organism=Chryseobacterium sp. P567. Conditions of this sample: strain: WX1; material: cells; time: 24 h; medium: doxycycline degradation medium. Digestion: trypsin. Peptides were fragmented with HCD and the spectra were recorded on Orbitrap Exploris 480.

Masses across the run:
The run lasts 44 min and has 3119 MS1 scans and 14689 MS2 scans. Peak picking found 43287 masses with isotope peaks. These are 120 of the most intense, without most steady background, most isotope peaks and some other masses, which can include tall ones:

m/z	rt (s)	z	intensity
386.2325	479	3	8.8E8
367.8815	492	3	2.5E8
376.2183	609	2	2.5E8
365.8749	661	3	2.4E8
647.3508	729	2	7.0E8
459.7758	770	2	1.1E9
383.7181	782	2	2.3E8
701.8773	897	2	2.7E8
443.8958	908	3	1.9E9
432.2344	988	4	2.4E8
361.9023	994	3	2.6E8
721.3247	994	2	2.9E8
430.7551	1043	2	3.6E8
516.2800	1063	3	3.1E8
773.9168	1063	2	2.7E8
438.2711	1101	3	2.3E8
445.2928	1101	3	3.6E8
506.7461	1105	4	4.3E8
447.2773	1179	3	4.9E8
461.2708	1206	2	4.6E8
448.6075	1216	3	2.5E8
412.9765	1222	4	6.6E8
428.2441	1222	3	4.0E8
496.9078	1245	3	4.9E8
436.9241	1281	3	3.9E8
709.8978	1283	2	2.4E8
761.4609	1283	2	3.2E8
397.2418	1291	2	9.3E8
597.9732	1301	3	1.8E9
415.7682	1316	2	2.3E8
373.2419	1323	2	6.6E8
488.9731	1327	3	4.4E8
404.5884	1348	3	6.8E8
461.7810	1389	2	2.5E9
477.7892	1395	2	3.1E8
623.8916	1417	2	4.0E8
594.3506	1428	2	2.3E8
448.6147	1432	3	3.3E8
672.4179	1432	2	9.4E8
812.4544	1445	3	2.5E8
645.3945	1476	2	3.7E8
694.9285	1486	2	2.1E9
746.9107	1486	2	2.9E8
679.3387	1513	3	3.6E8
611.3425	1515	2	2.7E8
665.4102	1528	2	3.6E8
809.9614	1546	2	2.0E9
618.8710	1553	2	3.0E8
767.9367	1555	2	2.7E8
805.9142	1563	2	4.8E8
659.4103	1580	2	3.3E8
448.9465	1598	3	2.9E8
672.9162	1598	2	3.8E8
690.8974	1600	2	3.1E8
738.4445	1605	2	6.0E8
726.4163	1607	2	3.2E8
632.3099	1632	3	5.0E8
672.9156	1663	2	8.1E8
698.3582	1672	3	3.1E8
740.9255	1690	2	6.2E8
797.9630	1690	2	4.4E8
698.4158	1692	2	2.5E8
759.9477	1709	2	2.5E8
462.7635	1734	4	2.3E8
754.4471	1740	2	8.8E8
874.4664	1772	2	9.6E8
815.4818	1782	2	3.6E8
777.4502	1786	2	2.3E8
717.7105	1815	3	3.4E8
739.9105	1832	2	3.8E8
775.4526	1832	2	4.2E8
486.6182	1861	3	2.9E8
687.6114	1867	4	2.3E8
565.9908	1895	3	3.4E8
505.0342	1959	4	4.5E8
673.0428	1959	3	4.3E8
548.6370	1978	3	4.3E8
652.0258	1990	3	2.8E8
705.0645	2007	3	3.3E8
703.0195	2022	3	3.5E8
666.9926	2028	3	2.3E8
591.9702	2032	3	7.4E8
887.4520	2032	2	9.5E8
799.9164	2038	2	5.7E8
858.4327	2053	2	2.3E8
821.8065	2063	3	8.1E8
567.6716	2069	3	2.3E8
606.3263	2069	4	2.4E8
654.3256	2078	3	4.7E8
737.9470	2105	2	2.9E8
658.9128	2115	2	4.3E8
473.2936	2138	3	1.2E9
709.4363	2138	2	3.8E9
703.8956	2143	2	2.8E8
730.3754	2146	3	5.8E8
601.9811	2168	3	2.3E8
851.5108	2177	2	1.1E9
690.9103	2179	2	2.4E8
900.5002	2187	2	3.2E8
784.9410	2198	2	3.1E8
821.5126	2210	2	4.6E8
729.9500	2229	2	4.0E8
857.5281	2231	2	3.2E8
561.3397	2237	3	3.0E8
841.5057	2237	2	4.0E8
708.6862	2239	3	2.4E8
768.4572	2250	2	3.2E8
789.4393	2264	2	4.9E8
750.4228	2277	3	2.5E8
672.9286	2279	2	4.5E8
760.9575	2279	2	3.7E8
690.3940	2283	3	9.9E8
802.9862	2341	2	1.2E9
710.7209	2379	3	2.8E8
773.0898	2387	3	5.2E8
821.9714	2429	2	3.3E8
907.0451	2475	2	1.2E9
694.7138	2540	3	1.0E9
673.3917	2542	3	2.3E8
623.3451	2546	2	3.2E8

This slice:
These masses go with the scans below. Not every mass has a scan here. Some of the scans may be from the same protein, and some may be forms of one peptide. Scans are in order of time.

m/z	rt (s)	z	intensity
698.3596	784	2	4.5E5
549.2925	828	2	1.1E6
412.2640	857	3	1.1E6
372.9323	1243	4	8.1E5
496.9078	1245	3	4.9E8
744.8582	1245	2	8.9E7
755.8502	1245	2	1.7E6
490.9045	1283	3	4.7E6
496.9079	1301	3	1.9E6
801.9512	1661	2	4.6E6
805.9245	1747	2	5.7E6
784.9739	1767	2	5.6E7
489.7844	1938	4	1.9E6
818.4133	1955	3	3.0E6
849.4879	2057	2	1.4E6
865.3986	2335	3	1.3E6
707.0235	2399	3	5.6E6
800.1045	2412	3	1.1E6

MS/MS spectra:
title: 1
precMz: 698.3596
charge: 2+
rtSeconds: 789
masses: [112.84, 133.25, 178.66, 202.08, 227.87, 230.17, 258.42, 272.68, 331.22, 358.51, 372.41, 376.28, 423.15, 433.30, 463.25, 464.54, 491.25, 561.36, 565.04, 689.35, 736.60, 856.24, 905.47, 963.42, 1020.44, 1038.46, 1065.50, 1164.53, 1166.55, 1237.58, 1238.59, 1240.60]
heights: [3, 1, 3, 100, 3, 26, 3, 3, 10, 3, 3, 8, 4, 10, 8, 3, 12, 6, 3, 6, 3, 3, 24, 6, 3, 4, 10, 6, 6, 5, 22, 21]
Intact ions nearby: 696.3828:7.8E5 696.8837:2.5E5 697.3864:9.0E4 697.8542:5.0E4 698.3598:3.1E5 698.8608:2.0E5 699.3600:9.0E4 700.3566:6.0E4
Potential peptides: {"[TMT6plex]-TC[Carbamidomethyl]PSC[Carbamidomethyl]QGK[TMT6plex]": 0.75, "another sequence or form": 0.25}
Ions assigned: 230.17 = intact tag | 331.22 = b1 | 376.28 = y1 | 433.30 = y2 | 463.25 = a2 | 491.25 = b2 | 561.36 = y3 | 689.35 = prec-18(2+) | 905.47 = y6 | 963.42 = b6 | 1020.44 = b7 | 1065.50 = y7

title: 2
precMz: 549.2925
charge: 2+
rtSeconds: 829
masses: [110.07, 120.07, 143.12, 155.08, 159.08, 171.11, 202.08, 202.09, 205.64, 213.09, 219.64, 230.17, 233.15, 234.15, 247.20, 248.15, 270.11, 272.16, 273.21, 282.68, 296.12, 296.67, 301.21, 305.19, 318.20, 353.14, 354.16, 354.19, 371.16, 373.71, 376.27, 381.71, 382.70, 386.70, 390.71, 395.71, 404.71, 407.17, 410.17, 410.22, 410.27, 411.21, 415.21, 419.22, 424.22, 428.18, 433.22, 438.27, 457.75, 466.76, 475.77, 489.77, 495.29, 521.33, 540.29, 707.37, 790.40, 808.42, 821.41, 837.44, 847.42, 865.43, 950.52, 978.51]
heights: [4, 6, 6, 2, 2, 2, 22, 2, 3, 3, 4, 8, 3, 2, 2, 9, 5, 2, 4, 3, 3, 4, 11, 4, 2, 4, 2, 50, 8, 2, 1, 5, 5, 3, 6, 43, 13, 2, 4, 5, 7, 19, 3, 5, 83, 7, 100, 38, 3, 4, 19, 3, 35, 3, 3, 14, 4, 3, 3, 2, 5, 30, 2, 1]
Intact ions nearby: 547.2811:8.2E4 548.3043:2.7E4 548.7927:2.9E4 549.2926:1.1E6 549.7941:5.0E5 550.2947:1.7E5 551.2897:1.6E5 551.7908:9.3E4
Potential peptides: {"[TMT6plex]-AHGPDTGIT": 0.99}
Ions assigned: 110.07 = H immonium | 120.07 = y1 | 143.12 = internal GI-28 | 155.08 = internal GP | 159.08 = internal TG | 171.11 = internal GI | 213.09 = internal PD | 230.17 = intact tag | 233.15 = y2 | 270.11 = internal GPD | 272.16 = y3-18 | 273.21 = a1 | 296.67 = b4(2+) | 301.21 = b1 | 354.19 = b5(2+) | 371.16 = internal GPDT | 395.71 = b6-18(2+) | 404.71 = b6(2+) | 407.17 = internal HGPD | 410.27 = a2 | 424.22 = b7-18(2+) | 433.22 = b7(2+) | 438.27 = b2 | 489.77 = b8(2+) | 495.29 = b3 | 540.29 = prec-18(2+) | 707.37 = b5 | 790.40 = b6-18 | 808.42 = b6 | 837.44 = a7 | 847.42 = b7-18 | 865.43 = b7 | 950.52 = a8 | 978.51 = b8

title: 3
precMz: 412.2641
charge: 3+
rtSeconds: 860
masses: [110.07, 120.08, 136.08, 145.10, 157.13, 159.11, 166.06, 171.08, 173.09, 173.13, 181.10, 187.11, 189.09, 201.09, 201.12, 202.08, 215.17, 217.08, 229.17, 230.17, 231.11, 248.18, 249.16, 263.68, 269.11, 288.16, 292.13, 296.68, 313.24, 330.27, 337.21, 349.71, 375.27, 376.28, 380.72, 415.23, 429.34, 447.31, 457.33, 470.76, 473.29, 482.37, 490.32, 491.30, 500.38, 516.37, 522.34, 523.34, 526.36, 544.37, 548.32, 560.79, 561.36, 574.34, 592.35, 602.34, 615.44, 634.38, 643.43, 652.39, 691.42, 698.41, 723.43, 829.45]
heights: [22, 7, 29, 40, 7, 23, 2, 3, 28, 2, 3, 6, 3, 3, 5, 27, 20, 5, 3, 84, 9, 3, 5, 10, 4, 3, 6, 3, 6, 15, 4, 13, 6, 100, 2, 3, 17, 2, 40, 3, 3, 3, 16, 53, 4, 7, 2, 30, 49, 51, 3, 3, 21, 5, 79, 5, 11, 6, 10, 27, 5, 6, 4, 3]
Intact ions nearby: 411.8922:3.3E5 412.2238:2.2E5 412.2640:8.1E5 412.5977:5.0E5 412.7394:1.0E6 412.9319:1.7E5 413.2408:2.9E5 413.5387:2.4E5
Potential peptides: {"K[TMT6plex]VSVTDK[TMT6plex]": 0.70, "another sequence or form": 0.30}
Ions assigned: 159.11 = internal VS-28 | 173.13 = internal VT-28 | 187.11 = internal VS | 189.09 = internal TD-28 | 201.12 = internal VT | 217.08 = internal TD | 229.17 = b2(2+) | 230.17 = intact tag | 263.68 = b3-18(2+) | 288.16 = internal SVT | 296.68 = y3(2+) | 330.27 = a1 | 337.21 = y4-18(2+) | 376.28 = y1 | 380.72 = y5-18(2+) | 429.34 = a2 | 457.33 = b2 | 473.29 = y2-18 | 491.30 = y2 | 516.37 = a3 | 526.36 = b3-18 | 544.37 = b3 | 574.34 = y3-18 | 592.35 = y3 | 615.44 = a4 | 643.43 = b4 | 691.42 = y4

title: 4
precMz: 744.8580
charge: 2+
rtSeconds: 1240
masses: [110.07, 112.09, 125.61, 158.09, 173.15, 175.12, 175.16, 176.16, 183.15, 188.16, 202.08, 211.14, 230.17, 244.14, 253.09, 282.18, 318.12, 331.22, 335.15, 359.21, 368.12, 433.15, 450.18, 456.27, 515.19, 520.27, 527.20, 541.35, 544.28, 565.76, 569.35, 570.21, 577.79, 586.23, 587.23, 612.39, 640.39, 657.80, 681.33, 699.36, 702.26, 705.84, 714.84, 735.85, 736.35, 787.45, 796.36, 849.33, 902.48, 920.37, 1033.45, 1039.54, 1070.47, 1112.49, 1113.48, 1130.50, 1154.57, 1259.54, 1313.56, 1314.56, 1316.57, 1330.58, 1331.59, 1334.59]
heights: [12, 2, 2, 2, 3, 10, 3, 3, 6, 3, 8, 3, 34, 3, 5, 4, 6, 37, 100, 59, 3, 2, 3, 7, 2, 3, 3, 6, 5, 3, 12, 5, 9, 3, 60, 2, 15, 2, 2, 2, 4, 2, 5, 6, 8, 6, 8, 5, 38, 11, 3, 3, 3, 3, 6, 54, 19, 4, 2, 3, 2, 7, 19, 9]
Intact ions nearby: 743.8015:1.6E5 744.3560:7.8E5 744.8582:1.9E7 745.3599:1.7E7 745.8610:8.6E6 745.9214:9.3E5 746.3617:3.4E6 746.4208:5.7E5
Potential peptides: {"[TMT6plex]-EPIAFDHDC[Carbamidomethyl]R": 0.99}
Ions assigned: 110.07 = H immonium | 112.09 = R-17 immonium | 158.09 = y1-17 | 175.12 = y1 | 183.15 = internal PI-28 | 211.14 = internal PI | 230.17 = intact tag | 253.09 = internal DH | 282.18 = internal PIA | 318.12 = y2-17 | 331.22 = a1 | 335.15 = y2 | 359.21 = b1 | 368.12 = internal DHD | 433.15 = y3-17 | 450.18 = y3 | 456.27 = b2 | 515.19 = internal FDHD | 520.27 = b7(2+) | 541.35 = a3 | 544.28 = internal PIAFD | 565.76 = y9(2+) | 569.35 = b3 | 570.21 = y4-17 | 577.79 = b8(2+) | 587.23 = y4 | 612.39 = a4 | 640.39 = b4 | 657.80 = b9(2+) | 681.33 = internal PIAFDH | 702.26 = y5 | 735.85 = prec-18(2+) | 736.35 = prec-17(2+) | 787.45 = b5 | 849.33 = y6 | 902.48 = b6 | 920.37 = y7 | 1033.45 = y8 | 1039.54 = b7 | 1112.49 = y9-18 | 1113.48 = y9-17 | 1130.50 = y9 | 1154.57 = b8

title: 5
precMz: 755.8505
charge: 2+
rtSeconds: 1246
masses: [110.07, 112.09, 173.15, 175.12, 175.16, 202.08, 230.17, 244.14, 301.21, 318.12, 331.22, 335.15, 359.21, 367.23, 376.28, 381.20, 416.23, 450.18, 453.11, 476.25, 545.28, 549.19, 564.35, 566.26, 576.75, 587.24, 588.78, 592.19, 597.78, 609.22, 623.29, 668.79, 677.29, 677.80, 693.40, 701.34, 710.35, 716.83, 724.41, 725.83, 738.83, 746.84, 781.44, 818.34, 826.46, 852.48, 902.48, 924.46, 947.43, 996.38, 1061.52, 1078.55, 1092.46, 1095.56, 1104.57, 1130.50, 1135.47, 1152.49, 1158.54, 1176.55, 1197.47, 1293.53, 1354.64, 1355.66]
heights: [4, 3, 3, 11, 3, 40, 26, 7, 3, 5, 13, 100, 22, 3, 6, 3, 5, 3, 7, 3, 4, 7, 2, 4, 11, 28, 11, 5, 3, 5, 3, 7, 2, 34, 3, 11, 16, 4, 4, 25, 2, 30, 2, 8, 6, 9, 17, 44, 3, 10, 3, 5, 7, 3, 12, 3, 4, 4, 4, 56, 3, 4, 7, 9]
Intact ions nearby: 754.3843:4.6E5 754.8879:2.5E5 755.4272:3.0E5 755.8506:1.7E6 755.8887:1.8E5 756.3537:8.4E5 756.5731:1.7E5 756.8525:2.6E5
Against scan 4, the neutral mass is about 21.99 Da heavier. The peaks in common include scan 4's y1, y2, y3, y4 and y9. Shifted by that mass, divided by the ion's charge: scan 4's b1 to 381.20, b6 to 924.46, b7 to 1061.52, b8 to 1176.55, b8(2+) to 588.78.
Potential peptides: {"[TMT6plex]-EPIAFDHDC[Carbamidomethyl]R, carrying a sodium ion in place of a proton (+21.982 Da) at an undetermined site": 0.90}
Ions assigned: 110.07 = H immonium | 112.09 = R-17 immonium | 175.12 = y1 | 230.17 = intact tag | 318.12 = y2-17 | 335.15 = y2 | 381.20 = b1 | 450.18 = y3 | 587.24 = y4 | 588.78 = b8(2+) | 668.79 = b9(2+) | 746.84 = prec-18(2+) | 924.46 = b6 | 1061.52 = b7 | 1130.50 = y9 | 1158.54 = b8-18 | 1176.55 = b8

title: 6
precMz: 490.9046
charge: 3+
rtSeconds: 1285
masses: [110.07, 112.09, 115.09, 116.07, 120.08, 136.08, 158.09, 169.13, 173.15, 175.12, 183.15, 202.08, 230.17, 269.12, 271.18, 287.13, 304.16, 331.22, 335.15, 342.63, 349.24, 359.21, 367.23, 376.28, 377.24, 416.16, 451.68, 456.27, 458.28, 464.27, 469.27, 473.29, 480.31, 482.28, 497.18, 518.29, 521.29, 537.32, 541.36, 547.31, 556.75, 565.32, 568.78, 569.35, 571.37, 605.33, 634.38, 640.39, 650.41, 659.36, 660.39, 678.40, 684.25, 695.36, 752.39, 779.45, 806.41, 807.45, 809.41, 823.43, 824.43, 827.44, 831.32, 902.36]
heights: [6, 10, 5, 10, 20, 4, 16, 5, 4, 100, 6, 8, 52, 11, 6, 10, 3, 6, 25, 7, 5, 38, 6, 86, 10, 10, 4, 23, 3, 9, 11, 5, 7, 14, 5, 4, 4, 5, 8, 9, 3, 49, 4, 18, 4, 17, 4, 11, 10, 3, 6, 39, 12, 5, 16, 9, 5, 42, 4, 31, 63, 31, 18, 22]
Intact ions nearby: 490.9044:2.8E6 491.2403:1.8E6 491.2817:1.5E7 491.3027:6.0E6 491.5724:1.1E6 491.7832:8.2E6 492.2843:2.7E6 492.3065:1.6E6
Potential peptides: {"[TMT6plex]-EPIAFDHD[Dehydrated]C[Carbamidomethyl]R": 0.50, "[TMT6plex]-EPIAFD[Dehydrated]HDC[Carbamidomethyl]R": 0.40}
The peaks do not settle the modification site.
Ions assigned (best match): 110.07 = H immonium | 112.09 = R-17 immonium | 120.08 = F immonium | 158.09 = y1-17 | 175.12 = y1 | 230.17 = intact tag | 331.22 = a1 | 335.15 = y2 | 342.63 = y5(2+) | 359.21 = b1 | 416.16 = y6(2+) | 451.68 = y7(2+) | 456.27 = b2 | 497.18 = internal FDHD[Dehydrated] | 541.36 = a3 | 556.75 = y9(2+) | 568.78 = b8(2+) | 569.35 = b3 | 640.39 = b4 | 684.25 = y5 | 831.32 = y6 | 902.36 = y7

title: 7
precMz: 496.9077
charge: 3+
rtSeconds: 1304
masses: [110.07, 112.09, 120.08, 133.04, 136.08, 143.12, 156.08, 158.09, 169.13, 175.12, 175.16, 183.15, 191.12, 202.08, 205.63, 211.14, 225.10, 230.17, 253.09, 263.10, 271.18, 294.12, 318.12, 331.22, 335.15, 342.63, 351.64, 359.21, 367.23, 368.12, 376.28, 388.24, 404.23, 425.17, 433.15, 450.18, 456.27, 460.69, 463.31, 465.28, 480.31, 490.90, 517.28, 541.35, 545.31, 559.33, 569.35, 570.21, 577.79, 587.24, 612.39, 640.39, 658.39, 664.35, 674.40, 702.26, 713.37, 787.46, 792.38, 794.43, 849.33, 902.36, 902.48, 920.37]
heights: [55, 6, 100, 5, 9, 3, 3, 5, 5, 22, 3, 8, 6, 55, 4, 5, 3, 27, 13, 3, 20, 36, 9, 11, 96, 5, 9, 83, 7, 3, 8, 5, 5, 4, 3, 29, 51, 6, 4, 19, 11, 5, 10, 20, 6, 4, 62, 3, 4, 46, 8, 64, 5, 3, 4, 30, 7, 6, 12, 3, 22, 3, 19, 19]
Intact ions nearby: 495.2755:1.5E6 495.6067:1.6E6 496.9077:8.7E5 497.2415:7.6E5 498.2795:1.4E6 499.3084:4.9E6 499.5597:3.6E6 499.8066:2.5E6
Same neutral mass as scan 4, in a different charge state. Shared peaks include that scan's b8(2+), y1, y2, y3, y4, y5, y6 and y7.
Potential peptides: {"[TMT6plex]-EPIAFDHDC[Carbamidomethyl]R": 0.99}
Ions assigned: 110.07 = H immonium | 112.09 = R-17 immonium | 120.08 = F immonium | 133.04 = C(cam) immonium | 158.09 = y1-17 | 175.12 = y1 | 183.15 = internal PI-28 | 211.14 = internal PI | 225.10 = internal DH-28 | 230.17 = intact tag | 253.09 = internal DH | 263.10 = internal FD | 294.12 = y4(2+) | 318.12 = y2-17 | 331.22 = a1 | 335.15 = y2 | 342.63 = y5-18(2+) | 351.64 = y5(2+) | 359.21 = b1 | 368.12 = internal DHD | 425.17 = y6(2+) | 433.15 = y3-17 | 450.18 = y3 | 456.27 = b2 | 460.69 = y7(2+) | 490.90 = prec-18(3+) | 541.35 = a3 | 569.35 = b3 | 570.21 = y4-17 | 577.79 = b8(2+) | 587.24 = y4 | 612.39 = a4 | 640.39 = b4 | 702.26 = y5 | 787.46 = b5 | 849.33 = y6 | 902.36 = y7-18 | 902.48 = b6 | 920.37 = y7

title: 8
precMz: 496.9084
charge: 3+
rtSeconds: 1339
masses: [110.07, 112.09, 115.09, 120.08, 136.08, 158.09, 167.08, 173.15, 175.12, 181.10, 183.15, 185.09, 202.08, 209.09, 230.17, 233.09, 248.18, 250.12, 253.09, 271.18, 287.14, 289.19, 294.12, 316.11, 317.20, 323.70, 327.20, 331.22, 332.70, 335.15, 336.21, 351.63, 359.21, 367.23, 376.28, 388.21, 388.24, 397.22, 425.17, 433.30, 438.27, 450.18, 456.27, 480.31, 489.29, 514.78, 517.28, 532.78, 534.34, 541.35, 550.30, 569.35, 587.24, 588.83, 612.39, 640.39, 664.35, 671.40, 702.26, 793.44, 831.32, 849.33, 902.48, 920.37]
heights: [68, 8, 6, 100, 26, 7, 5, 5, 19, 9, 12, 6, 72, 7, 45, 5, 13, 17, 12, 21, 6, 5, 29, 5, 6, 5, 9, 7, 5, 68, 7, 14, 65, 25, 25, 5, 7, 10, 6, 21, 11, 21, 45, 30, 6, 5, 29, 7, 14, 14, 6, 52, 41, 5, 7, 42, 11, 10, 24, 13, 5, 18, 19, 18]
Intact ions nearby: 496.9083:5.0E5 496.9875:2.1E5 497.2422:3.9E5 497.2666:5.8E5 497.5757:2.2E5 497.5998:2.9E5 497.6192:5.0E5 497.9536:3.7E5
Same neutral mass as scan 4, in a different charge state, but 2 min later. Recurring here: that scan's b6, y1, y2, y3, y4, y5, y6 and y7.
Potential peptides: {"[TMT6plex]-EPIAFDHDC[Carbamidomethyl]R": 0.99}
Ions assigned: 110.07 = H immonium | 112.09 = R-17 immonium | 120.08 = F immonium | 158.09 = y1-17 | 175.12 = y1 | 230.17 = intact tag | 253.09 = internal DH | 294.12 = y4(2+) | 331.22 = a1 | 335.15 = y2 | 351.63 = y5(2+) | 359.21 = b1 | 425.17 = y6(2+) | 450.18 = y3 | 456.27 = b2 | 541.35 = a3 | 569.35 = b3 | 587.24 = y4 | 612.39 = a4 | 640.39 = b4 | 702.26 = y5 | 831.32 = y6-18 | 849.33 = y6 | 902.48 = b6 | 920.37 = y7

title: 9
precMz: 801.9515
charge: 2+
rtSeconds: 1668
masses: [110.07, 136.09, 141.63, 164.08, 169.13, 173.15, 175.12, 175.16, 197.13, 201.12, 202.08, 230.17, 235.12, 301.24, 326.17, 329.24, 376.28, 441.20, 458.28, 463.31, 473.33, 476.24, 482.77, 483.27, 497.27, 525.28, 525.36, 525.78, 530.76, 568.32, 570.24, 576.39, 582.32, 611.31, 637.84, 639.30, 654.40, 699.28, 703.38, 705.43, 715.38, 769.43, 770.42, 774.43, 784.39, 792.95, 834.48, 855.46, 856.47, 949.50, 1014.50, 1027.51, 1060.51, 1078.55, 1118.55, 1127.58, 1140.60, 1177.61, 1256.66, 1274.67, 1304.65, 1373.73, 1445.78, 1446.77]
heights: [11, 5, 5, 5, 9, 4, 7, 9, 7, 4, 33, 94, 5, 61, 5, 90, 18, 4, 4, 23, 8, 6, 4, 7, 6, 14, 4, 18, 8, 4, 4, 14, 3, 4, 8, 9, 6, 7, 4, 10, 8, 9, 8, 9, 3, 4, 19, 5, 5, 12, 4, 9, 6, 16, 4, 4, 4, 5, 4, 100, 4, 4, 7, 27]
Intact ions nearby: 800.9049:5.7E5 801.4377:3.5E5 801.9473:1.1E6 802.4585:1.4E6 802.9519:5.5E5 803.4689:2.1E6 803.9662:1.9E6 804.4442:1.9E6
Potential peptides: {"[TMT6plex]-VPVEDEEISK[TMT6plex]": 0.99}
Ions assigned: 169.13 = internal PV-28 | 197.13 = internal PV | 201.12 = internal IS | 230.17 = intact tag | 301.24 = a1 | 326.17 = internal PVE | 329.24 = b1 | 376.28 = y1 | 441.20 = internal PVED | 463.31 = y2 | 525.36 = b3 | 570.24 = internal PVEDE | 576.39 = y3 | 637.84 = y9(2+) | 654.40 = b4 | 699.28 = internal PVEDEE | 705.43 = y4 | 769.43 = b5 | 792.95 = prec-18(2+) | 834.48 = y5 | 949.50 = y6 | 1027.51 = b7 | 1078.55 = y7 | 1140.60 = b8 | 1177.61 = y8 | 1256.66 = y9-18 | 1274.67 = y9

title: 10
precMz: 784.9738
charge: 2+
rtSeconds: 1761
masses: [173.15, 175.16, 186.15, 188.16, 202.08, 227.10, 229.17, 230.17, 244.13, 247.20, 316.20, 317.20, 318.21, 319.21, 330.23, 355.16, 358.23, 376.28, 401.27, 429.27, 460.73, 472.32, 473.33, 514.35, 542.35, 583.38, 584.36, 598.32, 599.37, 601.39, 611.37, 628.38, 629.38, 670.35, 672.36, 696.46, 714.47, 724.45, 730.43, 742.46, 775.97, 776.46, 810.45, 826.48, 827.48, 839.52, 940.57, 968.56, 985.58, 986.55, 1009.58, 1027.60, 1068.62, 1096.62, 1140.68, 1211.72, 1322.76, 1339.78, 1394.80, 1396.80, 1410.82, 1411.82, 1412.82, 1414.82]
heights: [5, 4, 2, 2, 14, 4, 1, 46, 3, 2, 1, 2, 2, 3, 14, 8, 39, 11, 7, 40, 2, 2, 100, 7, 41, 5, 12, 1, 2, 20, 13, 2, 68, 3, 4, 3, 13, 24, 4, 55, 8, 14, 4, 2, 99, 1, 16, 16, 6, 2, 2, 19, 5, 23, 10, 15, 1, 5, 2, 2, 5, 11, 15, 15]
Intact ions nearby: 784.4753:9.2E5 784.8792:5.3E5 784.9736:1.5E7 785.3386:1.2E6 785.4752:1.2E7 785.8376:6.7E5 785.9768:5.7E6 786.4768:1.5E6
Potential peptides: {"[TMT6plex]-QALSLPEQPK[TMT6plex]": 0.99}
Ions assigned: 227.10 = internal PE | 230.17 = intact tag | 330.23 = a1 | 355.16 = internal PEQ | 358.23 = b1 | 376.28 = y1 | 401.27 = a2 | 429.27 = b2 | 473.33 = y2 | 514.35 = a3 | 542.35 = b3 | 583.38 = y3-18 | 584.36 = y3-17 | 601.39 = y3 | 611.37 = b4-18 | 629.38 = b4 | 714.47 = a5 | 724.45 = b5-18 | 730.43 = y4 | 742.46 = b5 | 775.97 = prec-18(2+) | 776.46 = prec-17(2+) | 810.45 = y5-17 | 827.48 = y5 | 839.52 = b6 | 940.57 = y6 | 968.56 = b7 | 1009.58 = y7-18 | 1027.60 = y7 | 1068.62 = a8 | 1096.62 = b8 | 1140.68 = y8 | 1211.72 = y9

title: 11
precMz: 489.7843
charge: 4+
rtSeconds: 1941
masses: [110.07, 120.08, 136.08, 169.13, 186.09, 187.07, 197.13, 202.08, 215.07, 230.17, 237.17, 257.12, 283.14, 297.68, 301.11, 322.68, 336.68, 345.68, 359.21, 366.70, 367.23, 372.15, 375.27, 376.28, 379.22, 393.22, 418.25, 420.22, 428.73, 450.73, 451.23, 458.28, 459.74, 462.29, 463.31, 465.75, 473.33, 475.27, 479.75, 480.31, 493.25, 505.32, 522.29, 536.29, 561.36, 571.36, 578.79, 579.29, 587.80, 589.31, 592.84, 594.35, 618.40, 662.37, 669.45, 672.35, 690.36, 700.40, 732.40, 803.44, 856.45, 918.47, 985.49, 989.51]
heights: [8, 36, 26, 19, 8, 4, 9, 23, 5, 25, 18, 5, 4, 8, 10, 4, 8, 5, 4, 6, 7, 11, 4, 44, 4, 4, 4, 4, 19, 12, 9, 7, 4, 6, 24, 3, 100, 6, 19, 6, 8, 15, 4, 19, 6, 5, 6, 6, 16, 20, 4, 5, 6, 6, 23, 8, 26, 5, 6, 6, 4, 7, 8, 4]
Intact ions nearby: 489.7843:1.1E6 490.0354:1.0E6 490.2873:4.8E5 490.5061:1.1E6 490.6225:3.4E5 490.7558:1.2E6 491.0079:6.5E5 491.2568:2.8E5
Potential peptides: {"[TMT6plex]-TSGNTLDANAIPVPK[TMT6plex]": 0.99}
Ions assigned: 230.17 = intact tag | 237.17 = y2(2+) | 257.12 = internal ANA | 301.11 = internal DAN | 372.15 = internal DANA | 376.28 = y1 | 418.25 = b2 | 473.33 = y2 | 475.27 = b3 | 589.31 = b4 | 662.37 = a5 | 669.45 = y4 | 672.35 = b5-18 | 690.36 = b5 | 803.44 = b6 | 918.47 = b7 | 989.51 = b8

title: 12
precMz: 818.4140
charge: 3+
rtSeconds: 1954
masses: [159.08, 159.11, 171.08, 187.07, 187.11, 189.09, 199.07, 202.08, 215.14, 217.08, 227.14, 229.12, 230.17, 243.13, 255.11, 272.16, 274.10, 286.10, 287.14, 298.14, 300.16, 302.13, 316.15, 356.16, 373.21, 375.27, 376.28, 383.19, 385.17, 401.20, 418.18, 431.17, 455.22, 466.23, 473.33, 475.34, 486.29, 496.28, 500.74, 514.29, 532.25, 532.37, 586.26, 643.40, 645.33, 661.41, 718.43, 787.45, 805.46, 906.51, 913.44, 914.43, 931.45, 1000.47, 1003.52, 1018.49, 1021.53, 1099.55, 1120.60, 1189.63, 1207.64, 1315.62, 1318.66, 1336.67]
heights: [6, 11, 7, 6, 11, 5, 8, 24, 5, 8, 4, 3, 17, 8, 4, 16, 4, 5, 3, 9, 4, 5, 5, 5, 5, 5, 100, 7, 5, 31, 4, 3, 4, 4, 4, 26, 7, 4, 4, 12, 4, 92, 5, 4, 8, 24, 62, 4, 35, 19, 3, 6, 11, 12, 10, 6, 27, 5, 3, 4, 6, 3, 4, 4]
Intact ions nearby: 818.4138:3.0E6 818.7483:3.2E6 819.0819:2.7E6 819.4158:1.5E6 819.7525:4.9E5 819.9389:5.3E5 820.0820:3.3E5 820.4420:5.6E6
Potential peptides: {"TGIEIMTNASVESVDTSGEGVK[TMT6plex]": 0.99}
Ions assigned: 159.08 = b2 | 159.11 = internal SV-28 | 171.08 = internal TS-18 | 187.07 = internal GE | 187.11 = internal SV | 189.09 = internal TS | 199.07 = internal ES-18 | 215.14 = internal IE-28 | 217.08 = internal ES | 229.12 = internal VE | 230.17 = intact tag | 243.13 = internal IE | 272.16 = b3 | 274.10 = internal SGE | 287.14 = internal TNA | 298.14 = internal SVE-18 | 300.16 = internal GIE | 302.13 = internal SVD | 316.15 = internal SVE | 373.21 = a4 | 376.28 = y1 | 383.19 = b4-18 | 401.20 = b4 | 418.18 = internal MTNA | 431.17 = internal ESVD | 475.34 = y2 | 486.29 = a5 | 496.28 = b5-18 | 514.29 = b5 | 532.37 = y3 | 643.40 = y4-18 | 645.33 = b6 | 661.41 = y4 | 718.43 = y5 | 787.45 = y6-18 | 805.46 = y6 | 906.51 = y7 | 913.44 = b9-18 | 914.43 = b9-17 | 931.45 = b9 | 1000.47 = b10-18 | 1003.52 = y8-18 | 1018.49 = b10 | 1021.53 = y8 | 1099.55 = b11-18 | 1120.60 = y9 | 1189.63 = y10-18 | 1207.64 = y10 | 1315.62 = b13-18 | 1318.66 = y11-18 | 1336.67 = y11

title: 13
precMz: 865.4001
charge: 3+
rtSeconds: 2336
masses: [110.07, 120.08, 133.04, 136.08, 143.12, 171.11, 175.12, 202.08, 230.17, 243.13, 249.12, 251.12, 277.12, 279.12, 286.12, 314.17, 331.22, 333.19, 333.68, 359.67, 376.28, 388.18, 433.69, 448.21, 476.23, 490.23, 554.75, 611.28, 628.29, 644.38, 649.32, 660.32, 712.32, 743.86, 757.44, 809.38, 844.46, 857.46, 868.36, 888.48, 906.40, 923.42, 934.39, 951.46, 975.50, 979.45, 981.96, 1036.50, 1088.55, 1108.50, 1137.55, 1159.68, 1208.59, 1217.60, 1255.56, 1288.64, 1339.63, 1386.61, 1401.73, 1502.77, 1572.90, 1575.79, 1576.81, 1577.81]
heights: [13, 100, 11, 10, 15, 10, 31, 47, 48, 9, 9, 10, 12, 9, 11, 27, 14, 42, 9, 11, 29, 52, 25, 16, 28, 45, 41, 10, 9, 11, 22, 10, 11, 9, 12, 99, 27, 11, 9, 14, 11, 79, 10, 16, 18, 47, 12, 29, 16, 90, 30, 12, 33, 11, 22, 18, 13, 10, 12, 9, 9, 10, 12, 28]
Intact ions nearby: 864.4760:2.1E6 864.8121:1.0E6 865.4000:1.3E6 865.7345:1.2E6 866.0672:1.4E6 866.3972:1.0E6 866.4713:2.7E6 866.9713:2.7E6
Potential peptides: {"[TMT6plex]-ATSC[Carbamidomethyl]C[Carbamidomethyl]GIEFMATLNPTYDASR": 0.99}
Ions assigned: 120.08 = F immonium | 133.04 = C(cam) immonium | 136.08 = Y immonium | 143.12 = internal GI-28 | 171.11 = internal GI | 175.12 = y1 | 230.17 = intact tag | 243.13 = internal IE | 249.12 = internal EF-28 | 251.12 = internal FM-28 | 277.12 = internal EF | 279.12 = internal FM | 333.19 = y3 | 448.21 = y4 | 611.28 = y5 | 649.32 = b4 | 712.32 = y6 | 809.38 = y7 | 906.40 = y8-17 | 923.42 = y8 | 951.46 = a7 | 979.45 = b7 | 1036.50 = y9 | 1108.50 = b8 | 1137.55 = y10 | 1208.59 = y11 | 1255.56 = b9 | 1339.63 = y12 | 1386.61 = b10

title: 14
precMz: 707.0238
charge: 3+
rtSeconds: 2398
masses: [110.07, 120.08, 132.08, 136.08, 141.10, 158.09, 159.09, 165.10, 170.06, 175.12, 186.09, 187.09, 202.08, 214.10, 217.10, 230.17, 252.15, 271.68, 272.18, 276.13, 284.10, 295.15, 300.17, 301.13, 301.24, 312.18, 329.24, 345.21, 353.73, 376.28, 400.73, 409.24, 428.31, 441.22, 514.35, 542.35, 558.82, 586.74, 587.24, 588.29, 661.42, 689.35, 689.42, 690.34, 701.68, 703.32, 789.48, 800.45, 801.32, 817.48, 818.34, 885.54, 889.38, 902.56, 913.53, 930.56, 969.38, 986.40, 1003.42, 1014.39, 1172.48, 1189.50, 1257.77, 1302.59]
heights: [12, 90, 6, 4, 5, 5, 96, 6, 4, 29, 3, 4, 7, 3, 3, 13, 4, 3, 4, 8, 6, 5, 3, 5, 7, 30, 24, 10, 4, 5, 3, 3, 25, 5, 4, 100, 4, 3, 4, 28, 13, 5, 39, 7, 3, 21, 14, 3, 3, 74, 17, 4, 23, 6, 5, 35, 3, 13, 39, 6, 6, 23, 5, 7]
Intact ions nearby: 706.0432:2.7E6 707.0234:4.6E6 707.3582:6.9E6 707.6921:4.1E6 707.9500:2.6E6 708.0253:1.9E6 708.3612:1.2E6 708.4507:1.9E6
Potential peptides: {"[TMT6plex]-VVNFQLWNAN[Deamidated]DFEHR": 0.99}
Ions assigned: 110.07 = H immonium | 120.08 = F immonium | 158.09 = y1-17 | 159.09 = W immonium | 175.12 = y1 | 186.09 = internal NA | 230.17 = intact tag | 272.18 = internal LW-28 | 276.13 = internal FQ | 295.15 = y2-17 | 300.17 = internal LW | 301.13 = internal WN | 301.24 = a1 | 312.18 = y2 | 329.24 = b1 | 428.31 = b2 | 441.22 = y3 | 514.35 = a3 | 542.35 = b3 | 586.74 = y9-17(2+) | 587.24 = y9-17(2+)+i | 588.29 = y4 | 661.42 = a4 | 689.42 = b4 | 703.32 = y5 | 789.48 = a5 | 800.45 = b5-17 | 801.32 = y6-17 | 817.48 = b5 | 818.34 = y6 | 889.38 = y7 | 902.56 = a6 | 913.53 = b6-17 | 930.56 = b6 | 986.40 = y8-17 | 1003.42 = y8 | 1172.48 = y9-17 | 1189.50 = y9 | 1302.59 = y10

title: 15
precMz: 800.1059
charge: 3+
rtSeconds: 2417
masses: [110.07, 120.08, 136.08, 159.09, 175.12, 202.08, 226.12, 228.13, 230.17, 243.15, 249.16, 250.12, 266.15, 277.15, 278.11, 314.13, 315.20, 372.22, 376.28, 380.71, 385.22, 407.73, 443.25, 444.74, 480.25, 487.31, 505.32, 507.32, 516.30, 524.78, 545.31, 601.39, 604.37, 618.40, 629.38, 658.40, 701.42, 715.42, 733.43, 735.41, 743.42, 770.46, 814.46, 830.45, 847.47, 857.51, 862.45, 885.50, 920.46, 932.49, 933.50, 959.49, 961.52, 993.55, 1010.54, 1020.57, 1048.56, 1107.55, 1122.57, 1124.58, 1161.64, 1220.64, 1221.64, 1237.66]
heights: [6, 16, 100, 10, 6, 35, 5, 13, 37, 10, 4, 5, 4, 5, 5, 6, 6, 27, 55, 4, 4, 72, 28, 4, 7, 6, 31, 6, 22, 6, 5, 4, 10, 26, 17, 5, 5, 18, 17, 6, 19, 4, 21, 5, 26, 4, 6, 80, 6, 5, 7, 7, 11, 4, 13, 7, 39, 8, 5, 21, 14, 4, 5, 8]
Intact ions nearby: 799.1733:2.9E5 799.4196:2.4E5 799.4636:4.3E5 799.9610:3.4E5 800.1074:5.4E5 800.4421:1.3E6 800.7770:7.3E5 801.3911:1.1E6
Potential peptides: {"[TMT6plex]-GTQINAAYLLNYNDLEK[TMT6plex]": 0.99}
Ions assigned: 136.08 = Y immonium | 228.13 = internal IN | 230.17 = intact tag | 249.16 = internal YL-28 | 250.12 = internal NY-28 | 277.15 = internal YL | 278.11 = internal NY | 376.28 = y1 | 487.31 = y2-18 | 505.32 = y2 | 516.30 = b3 | 601.39 = a4 | 618.40 = y3 | 629.38 = b4 | 715.42 = y4-18 | 733.43 = y4 | 743.42 = b5 | 814.46 = b6 | 830.45 = y5-17 | 847.47 = y5 | 857.51 = a7 | 885.50 = b7 | 933.50 = y14-17(2+) | 1010.54 = y6 | 1020.57 = a8 | 1048.56 = b8 | 1107.55 = y7-17 | 1124.58 = y7 | 1161.64 = b9 | 1220.64 = y8-17 | 1221.64 = y8-17+i | 1237.66 = y8

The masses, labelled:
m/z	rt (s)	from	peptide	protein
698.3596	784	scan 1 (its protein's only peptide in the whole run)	[TMT6plex]-TC[Carbamidomethyl]PSC[Carbamidomethyl]QGK[TMT6plex] (uncertain)	UvrABC system protein A (A0A411DSR1), if the peptide is right (rests on one peptide)
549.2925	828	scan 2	[TMT6plex]-AHGPDTGIT	Succinate dehydrogenase/fumarate reductase iron-sulfur subunit (A0A411DIA9)
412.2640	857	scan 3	K[TMT6plex]VSVTDK[TMT6plex] (uncertain)	lpdA, if the peptide is right
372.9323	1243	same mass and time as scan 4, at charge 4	[TMT6plex]-EPIAFDHDC[Carbamidomethyl]R	Succinate dehydrogenase/fumarate reductase iron-sulfur subunit (A0A411DIA9)
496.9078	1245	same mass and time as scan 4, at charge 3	[TMT6plex]-EPIAFDHDC[Carbamidomethyl]R	Succinate dehydrogenase/fumarate reductase iron-sulfur subunit (A0A411DIA9)
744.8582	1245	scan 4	[TMT6plex]-EPIAFDHDC[Carbamidomethyl]R	Succinate dehydrogenase/fumarate reductase iron-sulfur subunit (A0A411DIA9)
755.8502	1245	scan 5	[TMT6plex]-EPIAFDHDC[Carbamidomethyl]R + a sodium ion in place of a proton (+21.982 Da) (site open)	Succinate dehydrogenase/fumarate reductase iron-sulfur subunit (A0A411DIA9)
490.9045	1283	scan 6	[TMT6plex]-EPIAFDHD[Dehydrated]C[Carbamidomethyl]R (site uncertain)	Succinate dehydrogenase/fumarate reductase iron-sulfur subunit (A0A411DIA9)
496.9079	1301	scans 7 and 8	[TMT6plex]-EPIAFDHDC[Carbamidomethyl]R	Succinate dehydrogenase/fumarate reductase iron-sulfur subunit (A0A411DIA9)
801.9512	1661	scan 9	[TMT6plex]-VPVEDEEISK[TMT6plex]	lpdA
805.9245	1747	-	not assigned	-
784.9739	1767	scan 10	[TMT6plex]-QALSLPEQPK[TMT6plex]	lpdA
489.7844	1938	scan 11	[TMT6plex]-TSGNTLDANAIPVPK[TMT6plex]	Succinate dehydrogenase/fumarate reductase iron-sulfur subunit (A0A411DIA9)
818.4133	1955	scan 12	TGIEIMTNASVESVDTSGEGVK[TMT6plex]	lpdA
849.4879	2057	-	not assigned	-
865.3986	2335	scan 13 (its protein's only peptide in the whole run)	[TMT6plex]-ATSC[Carbamidomethyl]C[Carbamidomethyl]GIEFMATLNPTYDASR	nuoB (rests on one peptide)
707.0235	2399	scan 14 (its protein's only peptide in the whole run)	[TMT6plex]-VVNFQLWNAN[Deamidated]DFEHR	Uncharacterized protein (A0A0N0IXY3) (rests on one peptide)
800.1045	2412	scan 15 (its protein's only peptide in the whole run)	[TMT6plex]-GTQINAAYLLNYNDLEK[TMT6plex]	TonB-dependent receptor (A0A411DRF8) (rests on one peptide)

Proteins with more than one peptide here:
- Scans 2, 4, 5, 6, 7, 8 and 11: 3 peptides of Succinate dehydrogenase/fumarate reductase iron-sulfur subunit (EU348_02090, A0A411DIA9, Chryseobacterium indologenes). These scans cover residues 56-65, 80-88 and 140-154 of its 255 residues.
- Scans 9, 10 and 12: 3 peptides of Dihydrolipoyl dehydrogenase (lpdA, A0A411DMB2, Chryseobacterium indologenes). These scans cover residues 163-172, 207-216 and 225-246 of its 462 residues. Scan 3 may belong here too.